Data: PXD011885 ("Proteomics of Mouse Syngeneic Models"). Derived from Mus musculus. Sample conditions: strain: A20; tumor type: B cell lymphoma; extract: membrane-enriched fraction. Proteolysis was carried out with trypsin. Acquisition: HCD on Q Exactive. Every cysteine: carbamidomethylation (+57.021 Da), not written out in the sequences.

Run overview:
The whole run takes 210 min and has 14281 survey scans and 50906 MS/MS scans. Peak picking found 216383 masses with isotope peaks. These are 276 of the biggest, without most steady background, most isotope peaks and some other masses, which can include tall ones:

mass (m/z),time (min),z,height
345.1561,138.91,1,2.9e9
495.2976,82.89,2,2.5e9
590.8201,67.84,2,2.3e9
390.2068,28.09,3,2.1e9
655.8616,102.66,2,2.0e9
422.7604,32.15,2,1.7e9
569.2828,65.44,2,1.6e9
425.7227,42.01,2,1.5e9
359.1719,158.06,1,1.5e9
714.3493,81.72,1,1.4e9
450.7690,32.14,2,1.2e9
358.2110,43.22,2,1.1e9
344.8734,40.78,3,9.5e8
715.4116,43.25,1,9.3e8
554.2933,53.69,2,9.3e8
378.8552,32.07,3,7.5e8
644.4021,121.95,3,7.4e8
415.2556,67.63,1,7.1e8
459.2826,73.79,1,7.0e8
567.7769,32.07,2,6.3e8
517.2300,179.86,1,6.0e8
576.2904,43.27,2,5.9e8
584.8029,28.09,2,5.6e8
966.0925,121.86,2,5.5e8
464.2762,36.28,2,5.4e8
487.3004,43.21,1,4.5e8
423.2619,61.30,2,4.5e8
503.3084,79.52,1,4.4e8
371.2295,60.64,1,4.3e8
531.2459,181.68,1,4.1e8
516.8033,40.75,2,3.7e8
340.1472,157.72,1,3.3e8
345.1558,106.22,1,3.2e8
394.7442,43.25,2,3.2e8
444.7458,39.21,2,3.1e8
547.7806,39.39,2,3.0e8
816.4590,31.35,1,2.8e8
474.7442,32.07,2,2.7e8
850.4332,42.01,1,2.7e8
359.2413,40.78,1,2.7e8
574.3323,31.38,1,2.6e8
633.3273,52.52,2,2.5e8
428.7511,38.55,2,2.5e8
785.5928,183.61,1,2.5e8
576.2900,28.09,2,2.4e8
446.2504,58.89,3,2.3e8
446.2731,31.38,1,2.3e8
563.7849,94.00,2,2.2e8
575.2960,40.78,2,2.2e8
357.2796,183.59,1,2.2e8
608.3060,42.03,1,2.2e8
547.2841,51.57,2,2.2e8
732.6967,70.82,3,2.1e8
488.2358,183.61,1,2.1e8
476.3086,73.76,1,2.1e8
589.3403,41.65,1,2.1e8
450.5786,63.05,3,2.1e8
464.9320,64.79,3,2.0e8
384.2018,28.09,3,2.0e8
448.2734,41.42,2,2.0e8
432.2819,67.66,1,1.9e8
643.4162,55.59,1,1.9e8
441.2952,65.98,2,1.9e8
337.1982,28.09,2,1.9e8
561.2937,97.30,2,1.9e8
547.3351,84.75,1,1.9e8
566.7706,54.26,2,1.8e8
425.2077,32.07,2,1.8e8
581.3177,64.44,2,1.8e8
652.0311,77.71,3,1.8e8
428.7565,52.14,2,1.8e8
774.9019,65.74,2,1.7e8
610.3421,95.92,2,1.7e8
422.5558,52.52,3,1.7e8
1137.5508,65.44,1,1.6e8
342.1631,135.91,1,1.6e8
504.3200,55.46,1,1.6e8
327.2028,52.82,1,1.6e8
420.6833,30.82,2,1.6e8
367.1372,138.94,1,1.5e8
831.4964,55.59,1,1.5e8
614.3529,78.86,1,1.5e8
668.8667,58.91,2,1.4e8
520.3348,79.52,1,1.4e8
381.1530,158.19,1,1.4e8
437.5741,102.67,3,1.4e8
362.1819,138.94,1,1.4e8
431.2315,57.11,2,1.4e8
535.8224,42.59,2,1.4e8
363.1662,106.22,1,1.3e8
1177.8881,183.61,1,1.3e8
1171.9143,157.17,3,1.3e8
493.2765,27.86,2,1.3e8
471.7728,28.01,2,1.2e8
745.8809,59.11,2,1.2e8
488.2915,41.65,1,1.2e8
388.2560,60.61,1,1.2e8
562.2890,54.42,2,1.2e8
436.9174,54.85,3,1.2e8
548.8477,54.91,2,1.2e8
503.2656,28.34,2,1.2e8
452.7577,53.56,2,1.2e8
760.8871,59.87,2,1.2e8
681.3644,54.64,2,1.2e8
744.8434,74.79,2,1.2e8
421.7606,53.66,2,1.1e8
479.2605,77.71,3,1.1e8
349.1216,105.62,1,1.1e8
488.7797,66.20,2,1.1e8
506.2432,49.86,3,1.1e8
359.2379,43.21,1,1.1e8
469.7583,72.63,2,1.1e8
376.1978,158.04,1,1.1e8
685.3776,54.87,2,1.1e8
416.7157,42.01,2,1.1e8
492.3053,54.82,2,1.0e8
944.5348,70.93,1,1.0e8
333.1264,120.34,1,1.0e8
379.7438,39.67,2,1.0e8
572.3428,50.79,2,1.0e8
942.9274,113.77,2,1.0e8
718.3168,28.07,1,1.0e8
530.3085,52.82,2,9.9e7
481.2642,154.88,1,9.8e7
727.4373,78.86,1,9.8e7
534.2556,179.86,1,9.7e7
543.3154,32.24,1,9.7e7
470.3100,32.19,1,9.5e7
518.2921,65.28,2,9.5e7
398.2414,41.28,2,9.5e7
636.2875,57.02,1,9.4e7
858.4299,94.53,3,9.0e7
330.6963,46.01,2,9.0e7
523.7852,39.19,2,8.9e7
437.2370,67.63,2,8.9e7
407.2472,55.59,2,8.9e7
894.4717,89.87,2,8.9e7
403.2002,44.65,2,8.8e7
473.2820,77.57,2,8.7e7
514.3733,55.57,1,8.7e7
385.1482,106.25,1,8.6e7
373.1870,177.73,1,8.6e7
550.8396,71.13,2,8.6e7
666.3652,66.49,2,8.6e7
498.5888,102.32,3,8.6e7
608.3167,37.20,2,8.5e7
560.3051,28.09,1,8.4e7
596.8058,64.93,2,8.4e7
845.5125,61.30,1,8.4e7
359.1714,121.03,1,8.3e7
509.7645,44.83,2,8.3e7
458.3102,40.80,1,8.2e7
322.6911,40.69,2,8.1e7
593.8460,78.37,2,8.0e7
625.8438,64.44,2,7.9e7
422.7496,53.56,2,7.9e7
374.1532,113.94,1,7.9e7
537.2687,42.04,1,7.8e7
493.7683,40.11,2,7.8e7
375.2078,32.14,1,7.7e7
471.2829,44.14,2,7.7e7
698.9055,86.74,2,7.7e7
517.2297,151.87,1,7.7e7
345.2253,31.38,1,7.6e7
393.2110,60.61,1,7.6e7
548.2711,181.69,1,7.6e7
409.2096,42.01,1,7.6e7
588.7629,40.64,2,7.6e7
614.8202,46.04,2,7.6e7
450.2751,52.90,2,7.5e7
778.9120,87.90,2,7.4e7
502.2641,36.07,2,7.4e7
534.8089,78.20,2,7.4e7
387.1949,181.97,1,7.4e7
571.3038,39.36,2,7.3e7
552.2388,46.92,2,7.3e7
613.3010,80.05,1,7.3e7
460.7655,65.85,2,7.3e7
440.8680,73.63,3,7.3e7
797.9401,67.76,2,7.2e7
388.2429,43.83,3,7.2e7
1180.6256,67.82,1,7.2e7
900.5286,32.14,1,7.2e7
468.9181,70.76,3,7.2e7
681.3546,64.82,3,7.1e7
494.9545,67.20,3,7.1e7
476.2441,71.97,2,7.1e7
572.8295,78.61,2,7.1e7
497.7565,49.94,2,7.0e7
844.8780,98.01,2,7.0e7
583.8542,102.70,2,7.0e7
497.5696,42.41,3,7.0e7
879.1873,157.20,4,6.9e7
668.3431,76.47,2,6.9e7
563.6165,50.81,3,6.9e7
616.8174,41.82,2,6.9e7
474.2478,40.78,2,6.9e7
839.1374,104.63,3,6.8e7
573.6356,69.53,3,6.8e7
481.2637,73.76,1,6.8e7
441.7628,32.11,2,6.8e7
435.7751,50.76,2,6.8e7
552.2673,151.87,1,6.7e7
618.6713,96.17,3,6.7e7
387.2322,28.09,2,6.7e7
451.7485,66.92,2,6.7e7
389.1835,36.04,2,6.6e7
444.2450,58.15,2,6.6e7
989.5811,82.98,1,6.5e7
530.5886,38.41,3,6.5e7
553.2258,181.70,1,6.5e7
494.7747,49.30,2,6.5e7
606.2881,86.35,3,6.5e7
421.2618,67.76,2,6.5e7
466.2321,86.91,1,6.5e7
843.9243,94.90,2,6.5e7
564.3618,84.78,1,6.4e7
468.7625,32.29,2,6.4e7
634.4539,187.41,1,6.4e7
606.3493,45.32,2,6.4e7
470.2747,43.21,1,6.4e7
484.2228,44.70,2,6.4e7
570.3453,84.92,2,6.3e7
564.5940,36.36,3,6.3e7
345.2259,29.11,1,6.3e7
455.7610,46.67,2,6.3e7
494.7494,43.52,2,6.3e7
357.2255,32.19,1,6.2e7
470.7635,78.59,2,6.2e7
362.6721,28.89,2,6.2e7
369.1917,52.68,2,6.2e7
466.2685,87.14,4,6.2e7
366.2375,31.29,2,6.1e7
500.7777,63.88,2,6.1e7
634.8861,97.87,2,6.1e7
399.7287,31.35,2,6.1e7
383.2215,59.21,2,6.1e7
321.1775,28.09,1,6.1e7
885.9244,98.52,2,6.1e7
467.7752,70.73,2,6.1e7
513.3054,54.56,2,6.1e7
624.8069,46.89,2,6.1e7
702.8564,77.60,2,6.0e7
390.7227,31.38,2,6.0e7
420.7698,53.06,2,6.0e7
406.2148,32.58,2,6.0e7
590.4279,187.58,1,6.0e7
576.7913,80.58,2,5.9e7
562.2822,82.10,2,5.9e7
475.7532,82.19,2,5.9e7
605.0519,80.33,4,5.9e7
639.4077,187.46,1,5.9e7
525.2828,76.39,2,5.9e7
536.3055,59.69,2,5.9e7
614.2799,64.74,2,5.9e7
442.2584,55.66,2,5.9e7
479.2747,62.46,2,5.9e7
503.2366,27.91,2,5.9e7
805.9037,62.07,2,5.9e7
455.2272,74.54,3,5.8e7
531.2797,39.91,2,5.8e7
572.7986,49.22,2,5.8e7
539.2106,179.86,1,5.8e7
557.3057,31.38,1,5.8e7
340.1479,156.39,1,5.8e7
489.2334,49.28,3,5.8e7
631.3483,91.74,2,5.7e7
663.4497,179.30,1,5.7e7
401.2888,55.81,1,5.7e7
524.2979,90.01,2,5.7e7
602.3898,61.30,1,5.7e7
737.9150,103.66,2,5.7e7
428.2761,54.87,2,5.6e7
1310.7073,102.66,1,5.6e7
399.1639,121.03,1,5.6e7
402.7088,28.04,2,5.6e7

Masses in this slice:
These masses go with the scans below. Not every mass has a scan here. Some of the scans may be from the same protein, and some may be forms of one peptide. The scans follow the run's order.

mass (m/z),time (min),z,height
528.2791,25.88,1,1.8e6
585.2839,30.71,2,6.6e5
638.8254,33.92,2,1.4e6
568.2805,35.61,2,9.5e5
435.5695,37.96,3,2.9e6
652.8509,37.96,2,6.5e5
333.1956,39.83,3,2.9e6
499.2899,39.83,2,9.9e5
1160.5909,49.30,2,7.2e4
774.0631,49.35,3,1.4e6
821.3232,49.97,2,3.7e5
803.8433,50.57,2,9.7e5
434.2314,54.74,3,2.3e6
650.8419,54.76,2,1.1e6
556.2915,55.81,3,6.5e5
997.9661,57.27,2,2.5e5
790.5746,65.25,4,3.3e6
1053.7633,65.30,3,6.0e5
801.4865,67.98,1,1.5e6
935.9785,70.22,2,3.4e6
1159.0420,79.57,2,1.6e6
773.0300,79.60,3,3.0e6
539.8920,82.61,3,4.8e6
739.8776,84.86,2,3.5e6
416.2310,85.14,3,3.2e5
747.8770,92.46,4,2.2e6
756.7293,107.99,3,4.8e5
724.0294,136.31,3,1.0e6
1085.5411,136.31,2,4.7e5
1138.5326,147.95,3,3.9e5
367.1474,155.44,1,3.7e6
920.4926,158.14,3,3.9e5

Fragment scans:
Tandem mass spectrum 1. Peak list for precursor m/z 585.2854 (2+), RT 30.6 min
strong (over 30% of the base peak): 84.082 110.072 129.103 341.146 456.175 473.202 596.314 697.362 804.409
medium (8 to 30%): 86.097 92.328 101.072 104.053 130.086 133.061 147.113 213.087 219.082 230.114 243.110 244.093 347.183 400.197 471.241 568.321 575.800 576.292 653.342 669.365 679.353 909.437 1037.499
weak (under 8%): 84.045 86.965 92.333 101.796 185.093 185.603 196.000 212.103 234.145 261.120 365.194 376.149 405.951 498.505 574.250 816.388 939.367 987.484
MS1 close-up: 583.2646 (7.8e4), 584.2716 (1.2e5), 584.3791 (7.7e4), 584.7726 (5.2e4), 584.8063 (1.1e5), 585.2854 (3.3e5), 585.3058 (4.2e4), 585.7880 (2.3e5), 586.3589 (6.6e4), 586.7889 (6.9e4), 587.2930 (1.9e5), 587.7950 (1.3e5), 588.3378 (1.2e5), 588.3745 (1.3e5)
Interpreted peaks:
y1 +N 133.061
y2 +Q 261.120
y3 +D 376.149
y4 +P 473.202
y5 +T 574.250
b3 +REN 400.197
b5 +PV 596.314
b6 +T 697.362
b8 +PD 909.437
b9 +Q 1037.499
y2-H2O 243.110
y2-NH3 244.093
y4-NH3 456.175
b6-H2O 679.353
a5 568.321
int(ENP) 341.146
Imm-E-H2O 84.045
Imm-Q 101.072
Peptide matches:
1) RENPVTPDQN	0.99

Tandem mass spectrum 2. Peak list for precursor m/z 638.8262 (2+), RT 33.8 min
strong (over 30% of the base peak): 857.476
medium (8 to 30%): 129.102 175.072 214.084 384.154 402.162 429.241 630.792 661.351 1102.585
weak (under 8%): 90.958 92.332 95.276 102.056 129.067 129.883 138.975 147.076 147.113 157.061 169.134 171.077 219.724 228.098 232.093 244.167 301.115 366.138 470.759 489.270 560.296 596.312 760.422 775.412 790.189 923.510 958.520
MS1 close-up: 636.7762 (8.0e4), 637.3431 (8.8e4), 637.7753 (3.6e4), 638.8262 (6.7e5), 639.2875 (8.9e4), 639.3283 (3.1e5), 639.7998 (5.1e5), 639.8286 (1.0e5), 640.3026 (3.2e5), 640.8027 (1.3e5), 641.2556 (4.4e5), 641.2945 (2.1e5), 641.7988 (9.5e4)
Interpreted peaks:
y1 +K 147.113
y2 +P 244.167
y5 +ASS 489.270
y7 +TA 661.351
y8 +V 760.422
y9 +P 857.476
y9²⁺ 429.241
y10 +T 958.520
y12 +GS 1102.585
b2 +SS 175.072
b3 +G 232.093
y1-H2O 129.102
y10-H2O²⁺ 470.759
b2-H2O 157.061
b3-H2O 214.084
b4-H2O 301.115
b5-H2O 402.162
a2 147.076
Peptide matches:
1) SSGSTPVTAASSPK	0.99

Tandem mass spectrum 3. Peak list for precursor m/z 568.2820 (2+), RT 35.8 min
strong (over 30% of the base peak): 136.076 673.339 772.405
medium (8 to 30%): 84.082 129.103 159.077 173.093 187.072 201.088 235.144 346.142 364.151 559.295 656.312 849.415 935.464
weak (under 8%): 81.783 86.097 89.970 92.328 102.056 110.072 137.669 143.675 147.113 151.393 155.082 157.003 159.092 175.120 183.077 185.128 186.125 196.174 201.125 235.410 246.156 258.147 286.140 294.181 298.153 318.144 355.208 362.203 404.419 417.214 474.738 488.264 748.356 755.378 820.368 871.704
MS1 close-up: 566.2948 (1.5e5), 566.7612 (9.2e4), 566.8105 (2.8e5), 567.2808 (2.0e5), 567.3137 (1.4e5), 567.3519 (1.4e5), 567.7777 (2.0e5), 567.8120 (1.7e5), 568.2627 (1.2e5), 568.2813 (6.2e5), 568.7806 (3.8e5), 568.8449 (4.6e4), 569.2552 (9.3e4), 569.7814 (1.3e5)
Interpreted peaks:
y1 +R 175.120
y2 +A 246.156
y4 +NQ 488.264
y5 +A 559.295
y6 +N 673.339
y7 +V 772.405
y8 +Y 935.464
b2 +EA 201.088
b3 +Y 364.151
y6-NH3 656.312
y7-NH3 755.378
b2-H2O 183.077
b3-H2O 346.142
a1 102.056
a2 173.093
Imm-Y 136.076
Peptide matches:
1) EAYVNANQAR	0.99

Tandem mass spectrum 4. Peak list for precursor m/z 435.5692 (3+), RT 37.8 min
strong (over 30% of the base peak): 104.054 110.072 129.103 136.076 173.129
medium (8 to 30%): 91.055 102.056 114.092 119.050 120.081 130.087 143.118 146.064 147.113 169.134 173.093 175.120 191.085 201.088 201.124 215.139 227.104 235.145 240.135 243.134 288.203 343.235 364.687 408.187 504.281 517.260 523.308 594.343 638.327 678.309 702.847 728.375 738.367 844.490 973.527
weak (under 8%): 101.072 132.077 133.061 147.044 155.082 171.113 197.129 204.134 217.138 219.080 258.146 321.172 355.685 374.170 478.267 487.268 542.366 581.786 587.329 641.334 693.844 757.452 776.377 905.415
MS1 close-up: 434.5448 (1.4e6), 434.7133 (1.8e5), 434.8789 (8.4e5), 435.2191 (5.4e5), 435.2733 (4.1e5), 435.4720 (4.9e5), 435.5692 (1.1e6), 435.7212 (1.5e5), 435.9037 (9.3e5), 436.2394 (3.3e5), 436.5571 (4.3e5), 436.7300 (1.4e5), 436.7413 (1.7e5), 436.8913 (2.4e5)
Interpreted peaks:
y1 +K 147.113
y3 +PV 343.235
y5 +AK 542.366
y7 +SQ 757.452
y8 +S 844.490
y9 +E 973.527
y9²⁺ 487.268
y11²⁺ +SL 587.329
b2 +MS 219.080
y1-H2O 129.103
y1-NH3 130.087
y9-H2O²⁺ 478.267
a2 191.085
int(SSQA) 374.170
Imm-Q 101.072
Imm-E 102.056
Imm-M 104.054
Peptide matches:
1) MSLESSQAKPVK	0.99

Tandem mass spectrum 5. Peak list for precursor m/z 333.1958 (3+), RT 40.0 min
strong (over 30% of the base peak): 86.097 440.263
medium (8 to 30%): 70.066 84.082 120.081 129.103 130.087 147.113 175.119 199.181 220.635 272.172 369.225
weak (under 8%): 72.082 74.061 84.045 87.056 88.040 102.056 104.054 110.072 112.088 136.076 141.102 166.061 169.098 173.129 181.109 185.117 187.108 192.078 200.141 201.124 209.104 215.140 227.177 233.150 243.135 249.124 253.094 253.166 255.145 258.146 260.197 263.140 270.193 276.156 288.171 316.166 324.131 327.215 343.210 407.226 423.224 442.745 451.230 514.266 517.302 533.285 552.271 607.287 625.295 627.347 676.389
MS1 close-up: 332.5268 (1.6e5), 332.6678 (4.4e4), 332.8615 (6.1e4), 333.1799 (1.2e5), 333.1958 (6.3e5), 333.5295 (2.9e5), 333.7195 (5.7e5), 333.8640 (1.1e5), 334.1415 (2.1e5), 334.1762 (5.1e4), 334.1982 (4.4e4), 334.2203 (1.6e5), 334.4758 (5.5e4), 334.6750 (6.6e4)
Interpreted peaks:
y1 +K 147.113
y1²⁺ 74.061
y2 +L 260.197
y6 676.389
y7²⁺ +H 407.226
y8²⁺ +A 442.745
b6 625.295
y1-H2O 129.103
y1-NH3 130.087
b6-H2O 607.287
int(AHD) 324.131
Imm-K-NH3 84.082
Imm-L/I 86.097
Imm-D 88.040
Imm-H 110.072
Peptide matches:
1) LAHDTSILK	0.99

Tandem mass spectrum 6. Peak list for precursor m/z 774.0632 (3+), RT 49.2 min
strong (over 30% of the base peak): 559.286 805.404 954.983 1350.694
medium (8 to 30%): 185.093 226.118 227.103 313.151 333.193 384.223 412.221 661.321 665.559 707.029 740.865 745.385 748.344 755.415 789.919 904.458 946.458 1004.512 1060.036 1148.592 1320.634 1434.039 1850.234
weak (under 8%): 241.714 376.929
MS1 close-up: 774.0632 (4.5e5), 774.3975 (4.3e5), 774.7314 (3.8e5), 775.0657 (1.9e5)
Interpreted peaks:
y8 805.404
y11 +NTK 1148.592
y13 +TT 1350.694
y17²⁺ 904.458
y18²⁺ +T 954.983
y19²⁺ +V 1004.512
b2 +SP 185.093
b3 +Q 313.151
b4 +V 412.221
y20-NH3²⁺ 1060.036
a4 384.223
int(PQ) 226.118
Peptide matches:
1) SPQVTTENITTNTKPQTSTSGK	0.90

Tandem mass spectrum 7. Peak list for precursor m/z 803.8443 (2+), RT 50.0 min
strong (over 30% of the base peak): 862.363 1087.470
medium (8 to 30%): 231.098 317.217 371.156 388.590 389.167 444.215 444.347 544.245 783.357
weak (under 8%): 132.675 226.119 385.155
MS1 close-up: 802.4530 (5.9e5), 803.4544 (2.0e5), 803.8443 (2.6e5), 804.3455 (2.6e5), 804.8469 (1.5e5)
Interpreted peaks:
y7 862.363
y9 +PQ 1087.470
y9²⁺ 544.245
b4 389.167
b4-H2O 371.156
int(PQ) 226.119
int(TE) 231.098
Peptide matches:
1) GTTEMPQPCEAEEK	0.60

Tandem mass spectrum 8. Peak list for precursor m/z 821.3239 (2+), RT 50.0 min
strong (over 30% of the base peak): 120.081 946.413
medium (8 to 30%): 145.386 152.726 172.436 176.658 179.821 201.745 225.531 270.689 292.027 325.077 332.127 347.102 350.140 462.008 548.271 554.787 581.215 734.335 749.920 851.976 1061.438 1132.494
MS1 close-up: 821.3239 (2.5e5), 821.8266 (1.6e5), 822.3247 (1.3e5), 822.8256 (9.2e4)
Interpreted peaks:
y5 548.271
y7 +GE 734.335
y9 +PD 946.413
y10 +D 1061.438
y11 +A 1132.494
b3 +DSF 350.140
b5 +CA 581.215
b3-H2O 332.127
int(CAD) 347.102
Imm-F 120.081
Peptide matches:
1) DSFCADPDGEGQDTK	0.90

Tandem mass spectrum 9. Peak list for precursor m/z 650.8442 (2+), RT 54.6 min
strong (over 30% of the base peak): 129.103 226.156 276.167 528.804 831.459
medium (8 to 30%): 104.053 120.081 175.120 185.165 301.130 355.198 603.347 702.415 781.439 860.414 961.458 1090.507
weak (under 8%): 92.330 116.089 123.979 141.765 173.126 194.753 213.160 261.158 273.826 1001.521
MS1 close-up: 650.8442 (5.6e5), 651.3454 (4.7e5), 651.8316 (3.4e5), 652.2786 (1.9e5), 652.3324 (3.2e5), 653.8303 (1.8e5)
Interpreted peaks:
y1 +R 175.120
y2 +T 276.167
y5 +LVD 603.347
y6 +V 702.415
y7 +E 831.459
y9²⁺ +PK 528.804
int(VL-CO) 185.165
int(VL) 213.160
int(PK) 226.156
int(PKE) 355.198
Peptide matches:
1) EDPKEVLVDTR	0.99

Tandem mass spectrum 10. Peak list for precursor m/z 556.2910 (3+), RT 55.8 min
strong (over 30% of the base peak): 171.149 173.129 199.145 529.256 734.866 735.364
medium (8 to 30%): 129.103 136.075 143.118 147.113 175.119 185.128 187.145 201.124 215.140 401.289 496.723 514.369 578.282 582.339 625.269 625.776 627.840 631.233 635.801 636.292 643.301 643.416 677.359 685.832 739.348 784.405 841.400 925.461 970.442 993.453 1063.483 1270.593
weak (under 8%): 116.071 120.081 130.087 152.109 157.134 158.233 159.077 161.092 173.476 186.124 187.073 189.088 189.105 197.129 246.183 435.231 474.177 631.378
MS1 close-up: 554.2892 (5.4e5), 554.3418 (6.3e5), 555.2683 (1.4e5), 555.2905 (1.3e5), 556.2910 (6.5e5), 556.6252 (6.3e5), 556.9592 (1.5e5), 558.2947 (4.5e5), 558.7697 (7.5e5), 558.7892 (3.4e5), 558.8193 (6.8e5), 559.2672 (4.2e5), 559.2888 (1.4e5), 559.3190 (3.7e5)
Interpreted peaks:
y1 +K 147.113
y2 +V 246.183
y7 841.400
y8 +E 970.442
y10²⁺ +GK 578.282
y11 +D 1270.593
y11²⁺ 635.801
y13²⁺ +VV 734.866
y14²⁺ +V 784.405
b2 +VV 199.145
y1-H2O 129.103
y1-NH3 130.087
a2 171.149
Imm-Y 136.075
y13²⁺ isotope 735.364
Peptide matches:
1) VVVVDGKEESEYSVK	0.99

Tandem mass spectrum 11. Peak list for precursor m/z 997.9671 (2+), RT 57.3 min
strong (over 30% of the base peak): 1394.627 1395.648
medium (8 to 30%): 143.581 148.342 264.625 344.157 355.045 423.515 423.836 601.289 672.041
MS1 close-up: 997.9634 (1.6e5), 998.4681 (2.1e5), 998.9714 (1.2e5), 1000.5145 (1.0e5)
Interpreted peaks:
y12 1394.627
b3 +NTQ 344.157
b5 +KE 601.289
Peptide matches:
1) NTQKEPISDNQGMEEFK	0.60

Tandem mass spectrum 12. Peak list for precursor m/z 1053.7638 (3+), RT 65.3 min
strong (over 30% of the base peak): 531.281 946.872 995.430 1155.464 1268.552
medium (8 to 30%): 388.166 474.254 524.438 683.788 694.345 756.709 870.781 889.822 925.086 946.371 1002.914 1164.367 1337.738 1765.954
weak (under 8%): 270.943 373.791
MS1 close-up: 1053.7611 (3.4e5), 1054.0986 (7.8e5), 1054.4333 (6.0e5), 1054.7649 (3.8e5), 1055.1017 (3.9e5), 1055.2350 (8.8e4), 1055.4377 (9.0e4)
Interpreted peaks:
y4 474.254
y5 +G 531.281
y6 +Y 694.345
y9 +GDE 995.430
y10 +C 1155.464
y11 +I 1268.552
b16²⁺ 889.822
b17²⁺ +L 946.371
b18²⁺ +I 1002.914
int(CNL) 388.166
b17²⁺ isotope 946.872
Peptide matches:
1) KDKEDDGGEDDDANCNLICGDEYGPETK	0.90

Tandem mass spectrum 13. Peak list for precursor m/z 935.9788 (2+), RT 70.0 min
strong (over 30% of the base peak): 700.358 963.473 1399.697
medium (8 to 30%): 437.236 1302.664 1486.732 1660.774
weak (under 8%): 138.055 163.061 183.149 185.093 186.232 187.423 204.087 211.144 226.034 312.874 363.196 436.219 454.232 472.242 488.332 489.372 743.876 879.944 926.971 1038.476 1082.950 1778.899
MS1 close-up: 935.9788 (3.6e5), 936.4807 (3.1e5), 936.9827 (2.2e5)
Interpreted peaks:
y3 +TSR 363.196
y9 963.473
y12 +PLE 1302.664
y13 +P 1399.697
y13²⁺ 700.358
y14 +S 1486.732
y14²⁺ 743.876
y16 +SS 1660.774
b2 +LP 211.144
b5 +SSS 472.242
b5-H2O 454.232
a2 183.149
precursor-H2O²⁺ 926.971
int(PS) 185.093
int(PPLE) 437.236
Peptide matches:
1) LPSSSPPLEPTDTSVTSR	0.90

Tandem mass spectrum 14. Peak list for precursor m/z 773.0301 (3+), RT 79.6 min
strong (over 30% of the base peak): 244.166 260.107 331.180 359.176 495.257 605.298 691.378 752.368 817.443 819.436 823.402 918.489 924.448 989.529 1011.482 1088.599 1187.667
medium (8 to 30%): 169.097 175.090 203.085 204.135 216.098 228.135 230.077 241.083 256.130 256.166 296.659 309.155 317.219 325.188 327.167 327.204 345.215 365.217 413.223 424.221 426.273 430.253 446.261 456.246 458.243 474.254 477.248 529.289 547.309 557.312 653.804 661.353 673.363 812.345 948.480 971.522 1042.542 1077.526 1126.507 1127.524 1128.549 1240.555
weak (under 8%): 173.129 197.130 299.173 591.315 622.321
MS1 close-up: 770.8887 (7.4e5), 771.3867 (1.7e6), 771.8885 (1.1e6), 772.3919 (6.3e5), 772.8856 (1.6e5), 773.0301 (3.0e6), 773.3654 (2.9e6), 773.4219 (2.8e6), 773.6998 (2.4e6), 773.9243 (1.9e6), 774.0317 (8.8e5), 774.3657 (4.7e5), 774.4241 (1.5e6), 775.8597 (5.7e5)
Interpreted peaks:
y2 +PK 244.166
y3 +T 345.215
y4 +E 474.254
y5 +M 605.298
y6 +F 752.368
y7 +A 823.402
y8 +T 924.448
y9 +S 1011.482
y10 +D 1126.507
y11 +N 1240.555
b2 +AP 169.097
b4 +GT 327.167
b5 +P 424.221
b6 +A 495.257
b8 +PV 691.378
b9 +Q 819.436
b10 +E 948.480
b11 +E 1077.526
y3-H2O 327.204
y4-H2O 456.246
b4-H2O 309.155
b6-H2O 477.248
b8-H2O 673.363
a4 299.173
int(PV) 197.130
int(VQ) 228.135
int(ND) 230.077
int(PGT) 256.130
int(PVQ) 325.188
int(PAPV) 365.217
int(PAPVQE) 622.321
Peptide matches:
1) APGTPAPVQEENDSTAFMETPK	0.98
Apparently also in the isolation window: AMGVVVATGVNTEIGK/2 at m/z 773.42, with b2 203.085, y2 204.135, b3 260.107, y3 317.219, b4 359.176, y4 446.261, b5 458.243, y5 547.309, b6 557.312, y6 661.353, y8 817.443, y9 918.489, y10 989.529, y11 1088.599, y12 1187.667

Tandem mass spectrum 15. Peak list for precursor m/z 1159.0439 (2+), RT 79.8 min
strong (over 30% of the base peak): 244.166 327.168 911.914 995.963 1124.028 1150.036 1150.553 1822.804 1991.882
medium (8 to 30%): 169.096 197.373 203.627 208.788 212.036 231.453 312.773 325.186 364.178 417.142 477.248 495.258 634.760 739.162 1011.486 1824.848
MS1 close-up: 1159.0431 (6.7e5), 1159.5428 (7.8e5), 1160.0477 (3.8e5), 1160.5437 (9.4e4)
The same neutral mass as scan 14, at another charge and at about the same time. Recurring here: that scan's b2, b4, b6, y2 and y9.
Interpreted peaks:
y2 +PK 244.166
y9 1011.486
y16 1822.804
y16²⁺ 911.914
y18²⁺ +PA 995.963
b2 +AP 169.096
b4 +GT 327.168
b6 +PA 495.258
b6-H2O 477.248
precursor-H2O²⁺ 1150.036
int(PVQ) 325.186
Peptide matches:
1) APGTPAPVQEENDSTAFMETPK	0.60

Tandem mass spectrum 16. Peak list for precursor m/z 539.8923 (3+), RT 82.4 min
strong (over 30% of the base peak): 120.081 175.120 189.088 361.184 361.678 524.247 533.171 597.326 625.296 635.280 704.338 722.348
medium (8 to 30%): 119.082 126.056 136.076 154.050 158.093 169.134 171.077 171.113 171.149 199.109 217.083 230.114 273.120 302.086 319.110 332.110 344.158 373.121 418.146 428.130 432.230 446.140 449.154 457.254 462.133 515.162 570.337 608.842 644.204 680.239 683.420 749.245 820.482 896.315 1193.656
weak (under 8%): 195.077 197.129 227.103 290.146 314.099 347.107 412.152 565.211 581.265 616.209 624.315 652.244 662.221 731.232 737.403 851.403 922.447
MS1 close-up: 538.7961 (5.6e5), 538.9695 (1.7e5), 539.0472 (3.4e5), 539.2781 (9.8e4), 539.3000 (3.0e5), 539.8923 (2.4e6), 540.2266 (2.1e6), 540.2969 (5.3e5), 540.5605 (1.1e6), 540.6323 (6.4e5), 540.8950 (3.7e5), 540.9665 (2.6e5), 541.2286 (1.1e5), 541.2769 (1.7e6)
Interpreted peaks: nothing assigned
Peptide matches: unknown

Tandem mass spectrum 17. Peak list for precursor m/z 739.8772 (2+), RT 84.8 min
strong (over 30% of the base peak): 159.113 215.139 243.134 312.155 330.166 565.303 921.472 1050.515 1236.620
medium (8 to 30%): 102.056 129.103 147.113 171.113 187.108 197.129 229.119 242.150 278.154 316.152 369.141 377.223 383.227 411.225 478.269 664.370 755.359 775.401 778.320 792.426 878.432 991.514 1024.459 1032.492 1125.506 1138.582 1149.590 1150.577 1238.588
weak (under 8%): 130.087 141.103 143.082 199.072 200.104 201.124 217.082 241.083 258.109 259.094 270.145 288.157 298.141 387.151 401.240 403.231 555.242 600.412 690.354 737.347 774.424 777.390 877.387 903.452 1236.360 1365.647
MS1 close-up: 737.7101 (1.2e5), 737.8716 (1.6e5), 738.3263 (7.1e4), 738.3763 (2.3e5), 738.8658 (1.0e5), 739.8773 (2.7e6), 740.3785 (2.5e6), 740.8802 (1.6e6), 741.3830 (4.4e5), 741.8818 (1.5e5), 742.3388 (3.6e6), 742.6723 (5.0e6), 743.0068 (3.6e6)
Interpreted peaks:
y1 +K 147.113
y2 +M 278.154
y3 +V 377.223
y4 +T 478.269
y5 +S 565.303
y6 +V 664.370
y7 +Q 792.426
y8 +E 921.472
y9 +E 1050.515
y10 +V 1149.590
y11 +S 1236.620
y12 +E 1365.647
b2 +LE 243.134
b3 +S 330.166
y1-H2O 129.103
y1-NH3 130.087
y7-H2O 774.424
y7-NH3 775.401
y8-H2O 903.452
y9-H2O 1032.492
b3-H2O 312.155
b4-H2O 411.225
a2 215.139
int(SV-CO) 159.113
int(SV) 187.108
int(ES-H2O) 199.072
int(TV) 201.124
int(ES) 217.082
int(VE) 229.119
int(EE-H2O) 241.083
int(EQ) 258.109
int(EE) 259.094
int(VST-H2O) 270.145
int(VST) 288.157
int(ESV-H2O) 298.141
int(ESV) 316.152
int(EEQ-H2O) 369.141
int(EEQ) 387.151
Imm-E 102.056
Peptide matches:
1) LESVEEQVSTVMK	0.99
Apparently also in the isolation window: GLAITFVSDENDAK/2 at m/z 740.37, with b2 171.113, b3 242.150, y7 778.320, y8 877.387, y9 1024.459, y10 1125.506, y11 1238.588

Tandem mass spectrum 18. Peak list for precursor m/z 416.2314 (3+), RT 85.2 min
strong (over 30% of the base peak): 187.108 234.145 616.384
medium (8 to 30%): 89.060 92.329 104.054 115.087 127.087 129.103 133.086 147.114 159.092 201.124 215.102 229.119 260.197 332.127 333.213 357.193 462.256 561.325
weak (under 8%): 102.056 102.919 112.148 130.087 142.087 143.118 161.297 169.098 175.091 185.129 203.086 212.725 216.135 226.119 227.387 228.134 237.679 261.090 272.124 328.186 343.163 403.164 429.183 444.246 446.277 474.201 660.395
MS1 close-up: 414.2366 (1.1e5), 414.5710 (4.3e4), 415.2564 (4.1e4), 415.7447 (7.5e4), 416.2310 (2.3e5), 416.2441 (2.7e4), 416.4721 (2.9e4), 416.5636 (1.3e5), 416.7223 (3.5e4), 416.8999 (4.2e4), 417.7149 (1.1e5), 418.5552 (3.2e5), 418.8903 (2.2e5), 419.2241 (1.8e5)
Interpreted peaks:
y1 +K 147.114
y2 +S 234.145
y3 +V 333.213
y4 +E 462.256
y5 +V 561.325
y6 +V 660.395
b4 403.164
b5 +A 474.201
y1-H2O 129.103
y1-NH3 130.087
y2-H2O 216.135
y4-H2O 444.246
a2 115.087
int(VVE) 328.186
int(AME) 332.127
Imm-E 102.056
Imm-M 104.054
Peptide matches:
1) AAMEALVVEVSK	0.99

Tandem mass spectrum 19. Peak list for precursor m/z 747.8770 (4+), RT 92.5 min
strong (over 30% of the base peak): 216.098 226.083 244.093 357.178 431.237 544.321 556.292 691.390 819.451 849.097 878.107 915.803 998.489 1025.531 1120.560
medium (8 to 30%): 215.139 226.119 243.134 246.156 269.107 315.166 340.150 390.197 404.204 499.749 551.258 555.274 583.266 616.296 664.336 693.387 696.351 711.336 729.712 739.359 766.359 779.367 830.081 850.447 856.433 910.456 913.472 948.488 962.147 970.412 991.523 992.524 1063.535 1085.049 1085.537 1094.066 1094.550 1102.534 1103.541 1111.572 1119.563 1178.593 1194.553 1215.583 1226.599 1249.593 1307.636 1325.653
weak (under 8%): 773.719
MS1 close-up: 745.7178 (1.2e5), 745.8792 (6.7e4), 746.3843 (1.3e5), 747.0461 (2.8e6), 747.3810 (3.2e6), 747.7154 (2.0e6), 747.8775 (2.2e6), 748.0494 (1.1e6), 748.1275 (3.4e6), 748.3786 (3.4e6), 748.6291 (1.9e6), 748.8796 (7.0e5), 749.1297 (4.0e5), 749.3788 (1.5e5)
Interpreted peaks:
y4 390.197
y6 +PE 616.296
y9 +PRE 998.489
y9²⁺ 499.749
y10 +L 1111.572
y10²⁺ 556.292
y11 +D 1226.599
y12 +V 1325.653
y16²⁺ 856.433
y19²⁺ +PQI 1025.531
y20²⁺ +H 1094.066
y20³⁺ 729.712
y23³⁺ +GIM 830.081
y24³⁺ +G 849.097
y25³⁺ +S 878.107
y26³⁺ +L 915.803
b2 +NE 244.093
b3 +L 357.178
b14²⁺ 711.336
y3-H2O 315.166
y10-NH3 1094.550
y12-H2O 1307.636
y20-H2O²⁺ 1085.049
y20-NH3²⁺ 1085.537
b2-H2O 226.083
b3-NH3 340.150
b22-NH3²⁺ 1178.593
a2 216.098
int(EL-CO) 215.139
int(PQ) 226.119
int(EL) 243.134
int(MH) 269.107
Peptide matches:
1) NELSGGIMHPQISGEIVDLPREPEGEGK	0.99

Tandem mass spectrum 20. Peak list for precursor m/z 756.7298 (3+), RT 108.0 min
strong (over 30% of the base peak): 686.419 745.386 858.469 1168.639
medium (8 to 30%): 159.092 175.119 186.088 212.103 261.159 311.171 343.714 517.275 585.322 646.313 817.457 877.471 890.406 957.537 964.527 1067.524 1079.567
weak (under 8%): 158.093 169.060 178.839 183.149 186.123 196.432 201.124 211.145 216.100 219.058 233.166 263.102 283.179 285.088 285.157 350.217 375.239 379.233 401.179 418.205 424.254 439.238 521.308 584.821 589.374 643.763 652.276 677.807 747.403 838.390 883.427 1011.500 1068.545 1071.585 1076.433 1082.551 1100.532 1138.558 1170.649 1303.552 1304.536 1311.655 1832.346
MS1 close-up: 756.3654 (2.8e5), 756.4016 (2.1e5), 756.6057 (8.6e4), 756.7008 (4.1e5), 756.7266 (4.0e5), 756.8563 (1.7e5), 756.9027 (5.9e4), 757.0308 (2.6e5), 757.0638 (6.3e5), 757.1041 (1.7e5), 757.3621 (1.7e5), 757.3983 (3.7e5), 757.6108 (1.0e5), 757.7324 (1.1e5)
Interpreted peaks:
y1 +R 175.119
y3 +QD 418.205
y4 +V 517.275
y5 +E 646.313
y6 +V 745.386
y7 +I 858.469
y8 +V 957.537
y9 +N 1071.585
y10 +P 1168.639
y10²⁺ 584.821
b2 +GQ 186.088
b3 +V 285.157
b9 890.406
b11 +PL 1100.532
y3-NH3 401.179
b2-NH3 169.060
a2 158.093
int(PL-CO) 183.149
int(PL) 211.145
int(PN) 212.103
int(QS) 216.100
int(FD) 263.102
int(PNV) 311.171
int(APLP) 379.233
int(LPNV) 424.254
int(PLPNV) 521.308
Peptide matches:
1) GQVFDQSGAPLPNVIVEVQDR	0.99

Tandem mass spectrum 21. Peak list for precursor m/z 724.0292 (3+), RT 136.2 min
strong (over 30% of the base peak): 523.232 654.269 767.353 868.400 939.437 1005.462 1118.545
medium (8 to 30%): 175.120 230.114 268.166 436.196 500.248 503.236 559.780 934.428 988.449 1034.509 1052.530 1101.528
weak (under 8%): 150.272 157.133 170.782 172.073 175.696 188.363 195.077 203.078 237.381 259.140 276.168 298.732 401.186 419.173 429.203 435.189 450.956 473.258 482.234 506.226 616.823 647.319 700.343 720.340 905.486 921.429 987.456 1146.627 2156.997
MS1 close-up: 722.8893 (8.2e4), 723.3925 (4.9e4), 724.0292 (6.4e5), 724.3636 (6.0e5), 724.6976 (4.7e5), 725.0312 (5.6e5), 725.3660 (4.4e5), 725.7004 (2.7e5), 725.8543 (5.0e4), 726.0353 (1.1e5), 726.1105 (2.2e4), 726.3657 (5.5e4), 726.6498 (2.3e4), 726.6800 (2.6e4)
Interpreted peaks:
y1 +R 175.120
y2 +T 276.168
y3 +C 436.196
y4 +S 523.232
y5 +M 654.269
y6 +L 767.353
y7 +T 868.400
y8 +A 939.437
y9 +L 1052.530
b2 +TQ 230.114
b5 +GNV 500.248
b6 +F 647.319
b9 +ATD 934.428
b10 +A 1005.462
b11 +I 1118.545
y3-NH3 419.173
y8-H2O 921.429
y9-H2O 1034.509
b5-H2O 482.234
b7-H2O 700.343
b10-H2O 987.456
b10-NH3 988.449
b11-NH3 1101.528
a3 259.140
int(GN) 172.073
int(FATD) 435.189
Peptide matches:
1) TQGNVFATDAILATLMSCTR	0.99

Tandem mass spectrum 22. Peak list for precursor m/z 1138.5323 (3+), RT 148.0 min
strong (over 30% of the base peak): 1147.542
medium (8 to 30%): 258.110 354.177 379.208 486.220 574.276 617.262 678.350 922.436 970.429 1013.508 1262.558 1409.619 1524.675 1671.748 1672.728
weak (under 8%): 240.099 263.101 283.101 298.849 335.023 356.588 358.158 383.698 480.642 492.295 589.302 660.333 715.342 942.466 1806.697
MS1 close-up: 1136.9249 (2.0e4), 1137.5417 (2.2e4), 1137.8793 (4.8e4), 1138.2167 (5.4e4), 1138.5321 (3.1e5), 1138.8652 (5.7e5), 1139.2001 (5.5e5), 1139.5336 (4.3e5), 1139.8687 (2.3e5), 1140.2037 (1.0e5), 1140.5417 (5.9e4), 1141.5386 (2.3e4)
Interpreted peaks:
y3 +GFR 379.208
y4 +L 492.295
y6 +GE 678.350
y8 +ED 922.436
y10 +PQ 1147.542
y10²⁺ 574.276
y11 +D 1262.558
y12 +F 1409.619
y13 +D 1524.675
y14 +F 1671.748
b3 +DIE 358.158
b4 +Q 486.220
b5 +M 617.262
b8 +PQQ 970.429
int(EQ-H2O) 240.099
int(EQ) 258.110
int(FD) 263.101
int(PQQ) 354.177
int(PTYVQ) 589.302
int(PTYVQA) 660.333
int(PQQPTY) 715.342
Peptide matches:
1) DIEQMPQQPTYVQALFDFDPQEDGELGFR	0.90

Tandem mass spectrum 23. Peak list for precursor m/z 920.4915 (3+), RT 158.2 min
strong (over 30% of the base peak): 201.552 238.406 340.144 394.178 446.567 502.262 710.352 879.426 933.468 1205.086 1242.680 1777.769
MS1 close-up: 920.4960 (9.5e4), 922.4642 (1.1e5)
Interpreted peaks:
y8 933.468
y11 +PVL 1242.680
Peptide matches:
1) VNDVLELYGVLSVDPVLSVLNSEER with an M+1 precursor	0.45
2) VN(deam)DVLELYGVLSVDPVLSVLNSEER	0.10
The extra dalton could be deamidation or an isotope peak.

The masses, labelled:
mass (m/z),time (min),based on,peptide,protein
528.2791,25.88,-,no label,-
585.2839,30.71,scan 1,RENPVTPDQN,Mki67
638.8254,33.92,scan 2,SSGSTPVTAASSPK,Mki67
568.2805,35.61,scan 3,EAYVNANQAR,Mcmbp
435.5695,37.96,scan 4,MSLESSQAKPVK,Mki67
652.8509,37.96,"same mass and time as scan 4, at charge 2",MSLESSQAKPVK,Mki67
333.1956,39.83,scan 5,LAHDTSILK,Mki67
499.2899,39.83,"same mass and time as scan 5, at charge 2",LAHDTSILK,Mki67
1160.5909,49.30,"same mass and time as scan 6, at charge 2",SPQVTTENITTNTKPQTSTSGK,Mki67
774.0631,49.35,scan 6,SPQVTTENITTNTKPQTSTSGK,Mki67
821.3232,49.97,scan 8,DSFCADPDGEGQDTK,Mki67
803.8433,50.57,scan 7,GTTEMPQPCEAEEK (uncertain),"Mki67, if the peptide is right"
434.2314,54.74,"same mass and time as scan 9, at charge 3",EDPKEVLVDTR,Mki67
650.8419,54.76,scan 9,EDPKEVLVDTR,Mki67
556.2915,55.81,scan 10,VVVVDGKEESEYSVK,Adam17
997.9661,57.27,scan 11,NTQKEPISDNQGMEEFK (uncertain),"Mki67, if the peptide is right"
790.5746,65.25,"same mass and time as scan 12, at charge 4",KDKEDDGGEDDDANCNLICGDEYGPETK,Dhx9
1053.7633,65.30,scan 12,KDKEDDGGEDDDANCNLICGDEYGPETK,Dhx9
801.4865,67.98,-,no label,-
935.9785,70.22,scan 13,LPSSSPPLEPTDTSVTSR,Mki67
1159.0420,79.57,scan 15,APGTPAPVQEENDSTAFMETPK (uncertain),"Mki67, if the peptide is right"
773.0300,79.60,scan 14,APGTPAPVQEENDSTAFMETPK,Mki67
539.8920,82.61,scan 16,no label,-
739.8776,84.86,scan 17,LESVEEQVSTVMK,Mki67
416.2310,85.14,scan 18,AAMEALVVEVSK,Dhx9
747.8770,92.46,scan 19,NELSGGIMHPQISGEIVDLPREPEGEGK,Mki67
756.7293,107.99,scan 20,GQVFDQSGAPLPNVIVEVQDR,Cpm
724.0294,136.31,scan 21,TQGNVFATDAILATLMSCTR,Eif3d
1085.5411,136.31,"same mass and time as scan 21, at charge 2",TQGNVFATDAILATLMSCTR,Eif3d
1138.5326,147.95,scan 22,DIEQMPQQPTYVQALFDFDPQEDGELGFR,Grb2
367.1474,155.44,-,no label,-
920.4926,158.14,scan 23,VNDVLELYGVLSVDPVLSVLNSEER with an M+1 precursor (only a guess),"Mcmbp, if the peptide is right"

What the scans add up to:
- Scans 1, 2, 4, 5, 6, 8, 9, 13, 14, 17 and 19: 11 peptides of Proliferation marker protein Ki-67 (Mki67, E9PVX6). These scans cover residues 127-141, 276-289, 1000-1021, 1156-1177, 2178-2189, 2421-2438, 2452-2479, 2877-2885, 2910-2920, 2996-3008 and 3016-3025 of its 3177 residues. Scans 7, 11 and 15 may belong here too.
- Scans 12 and 18: 2 peptides of ATP-dependent RNA helicase A (Dhx9, O70133). These scans cover residues 596-623 and 1106-1117 of its 1380 residues.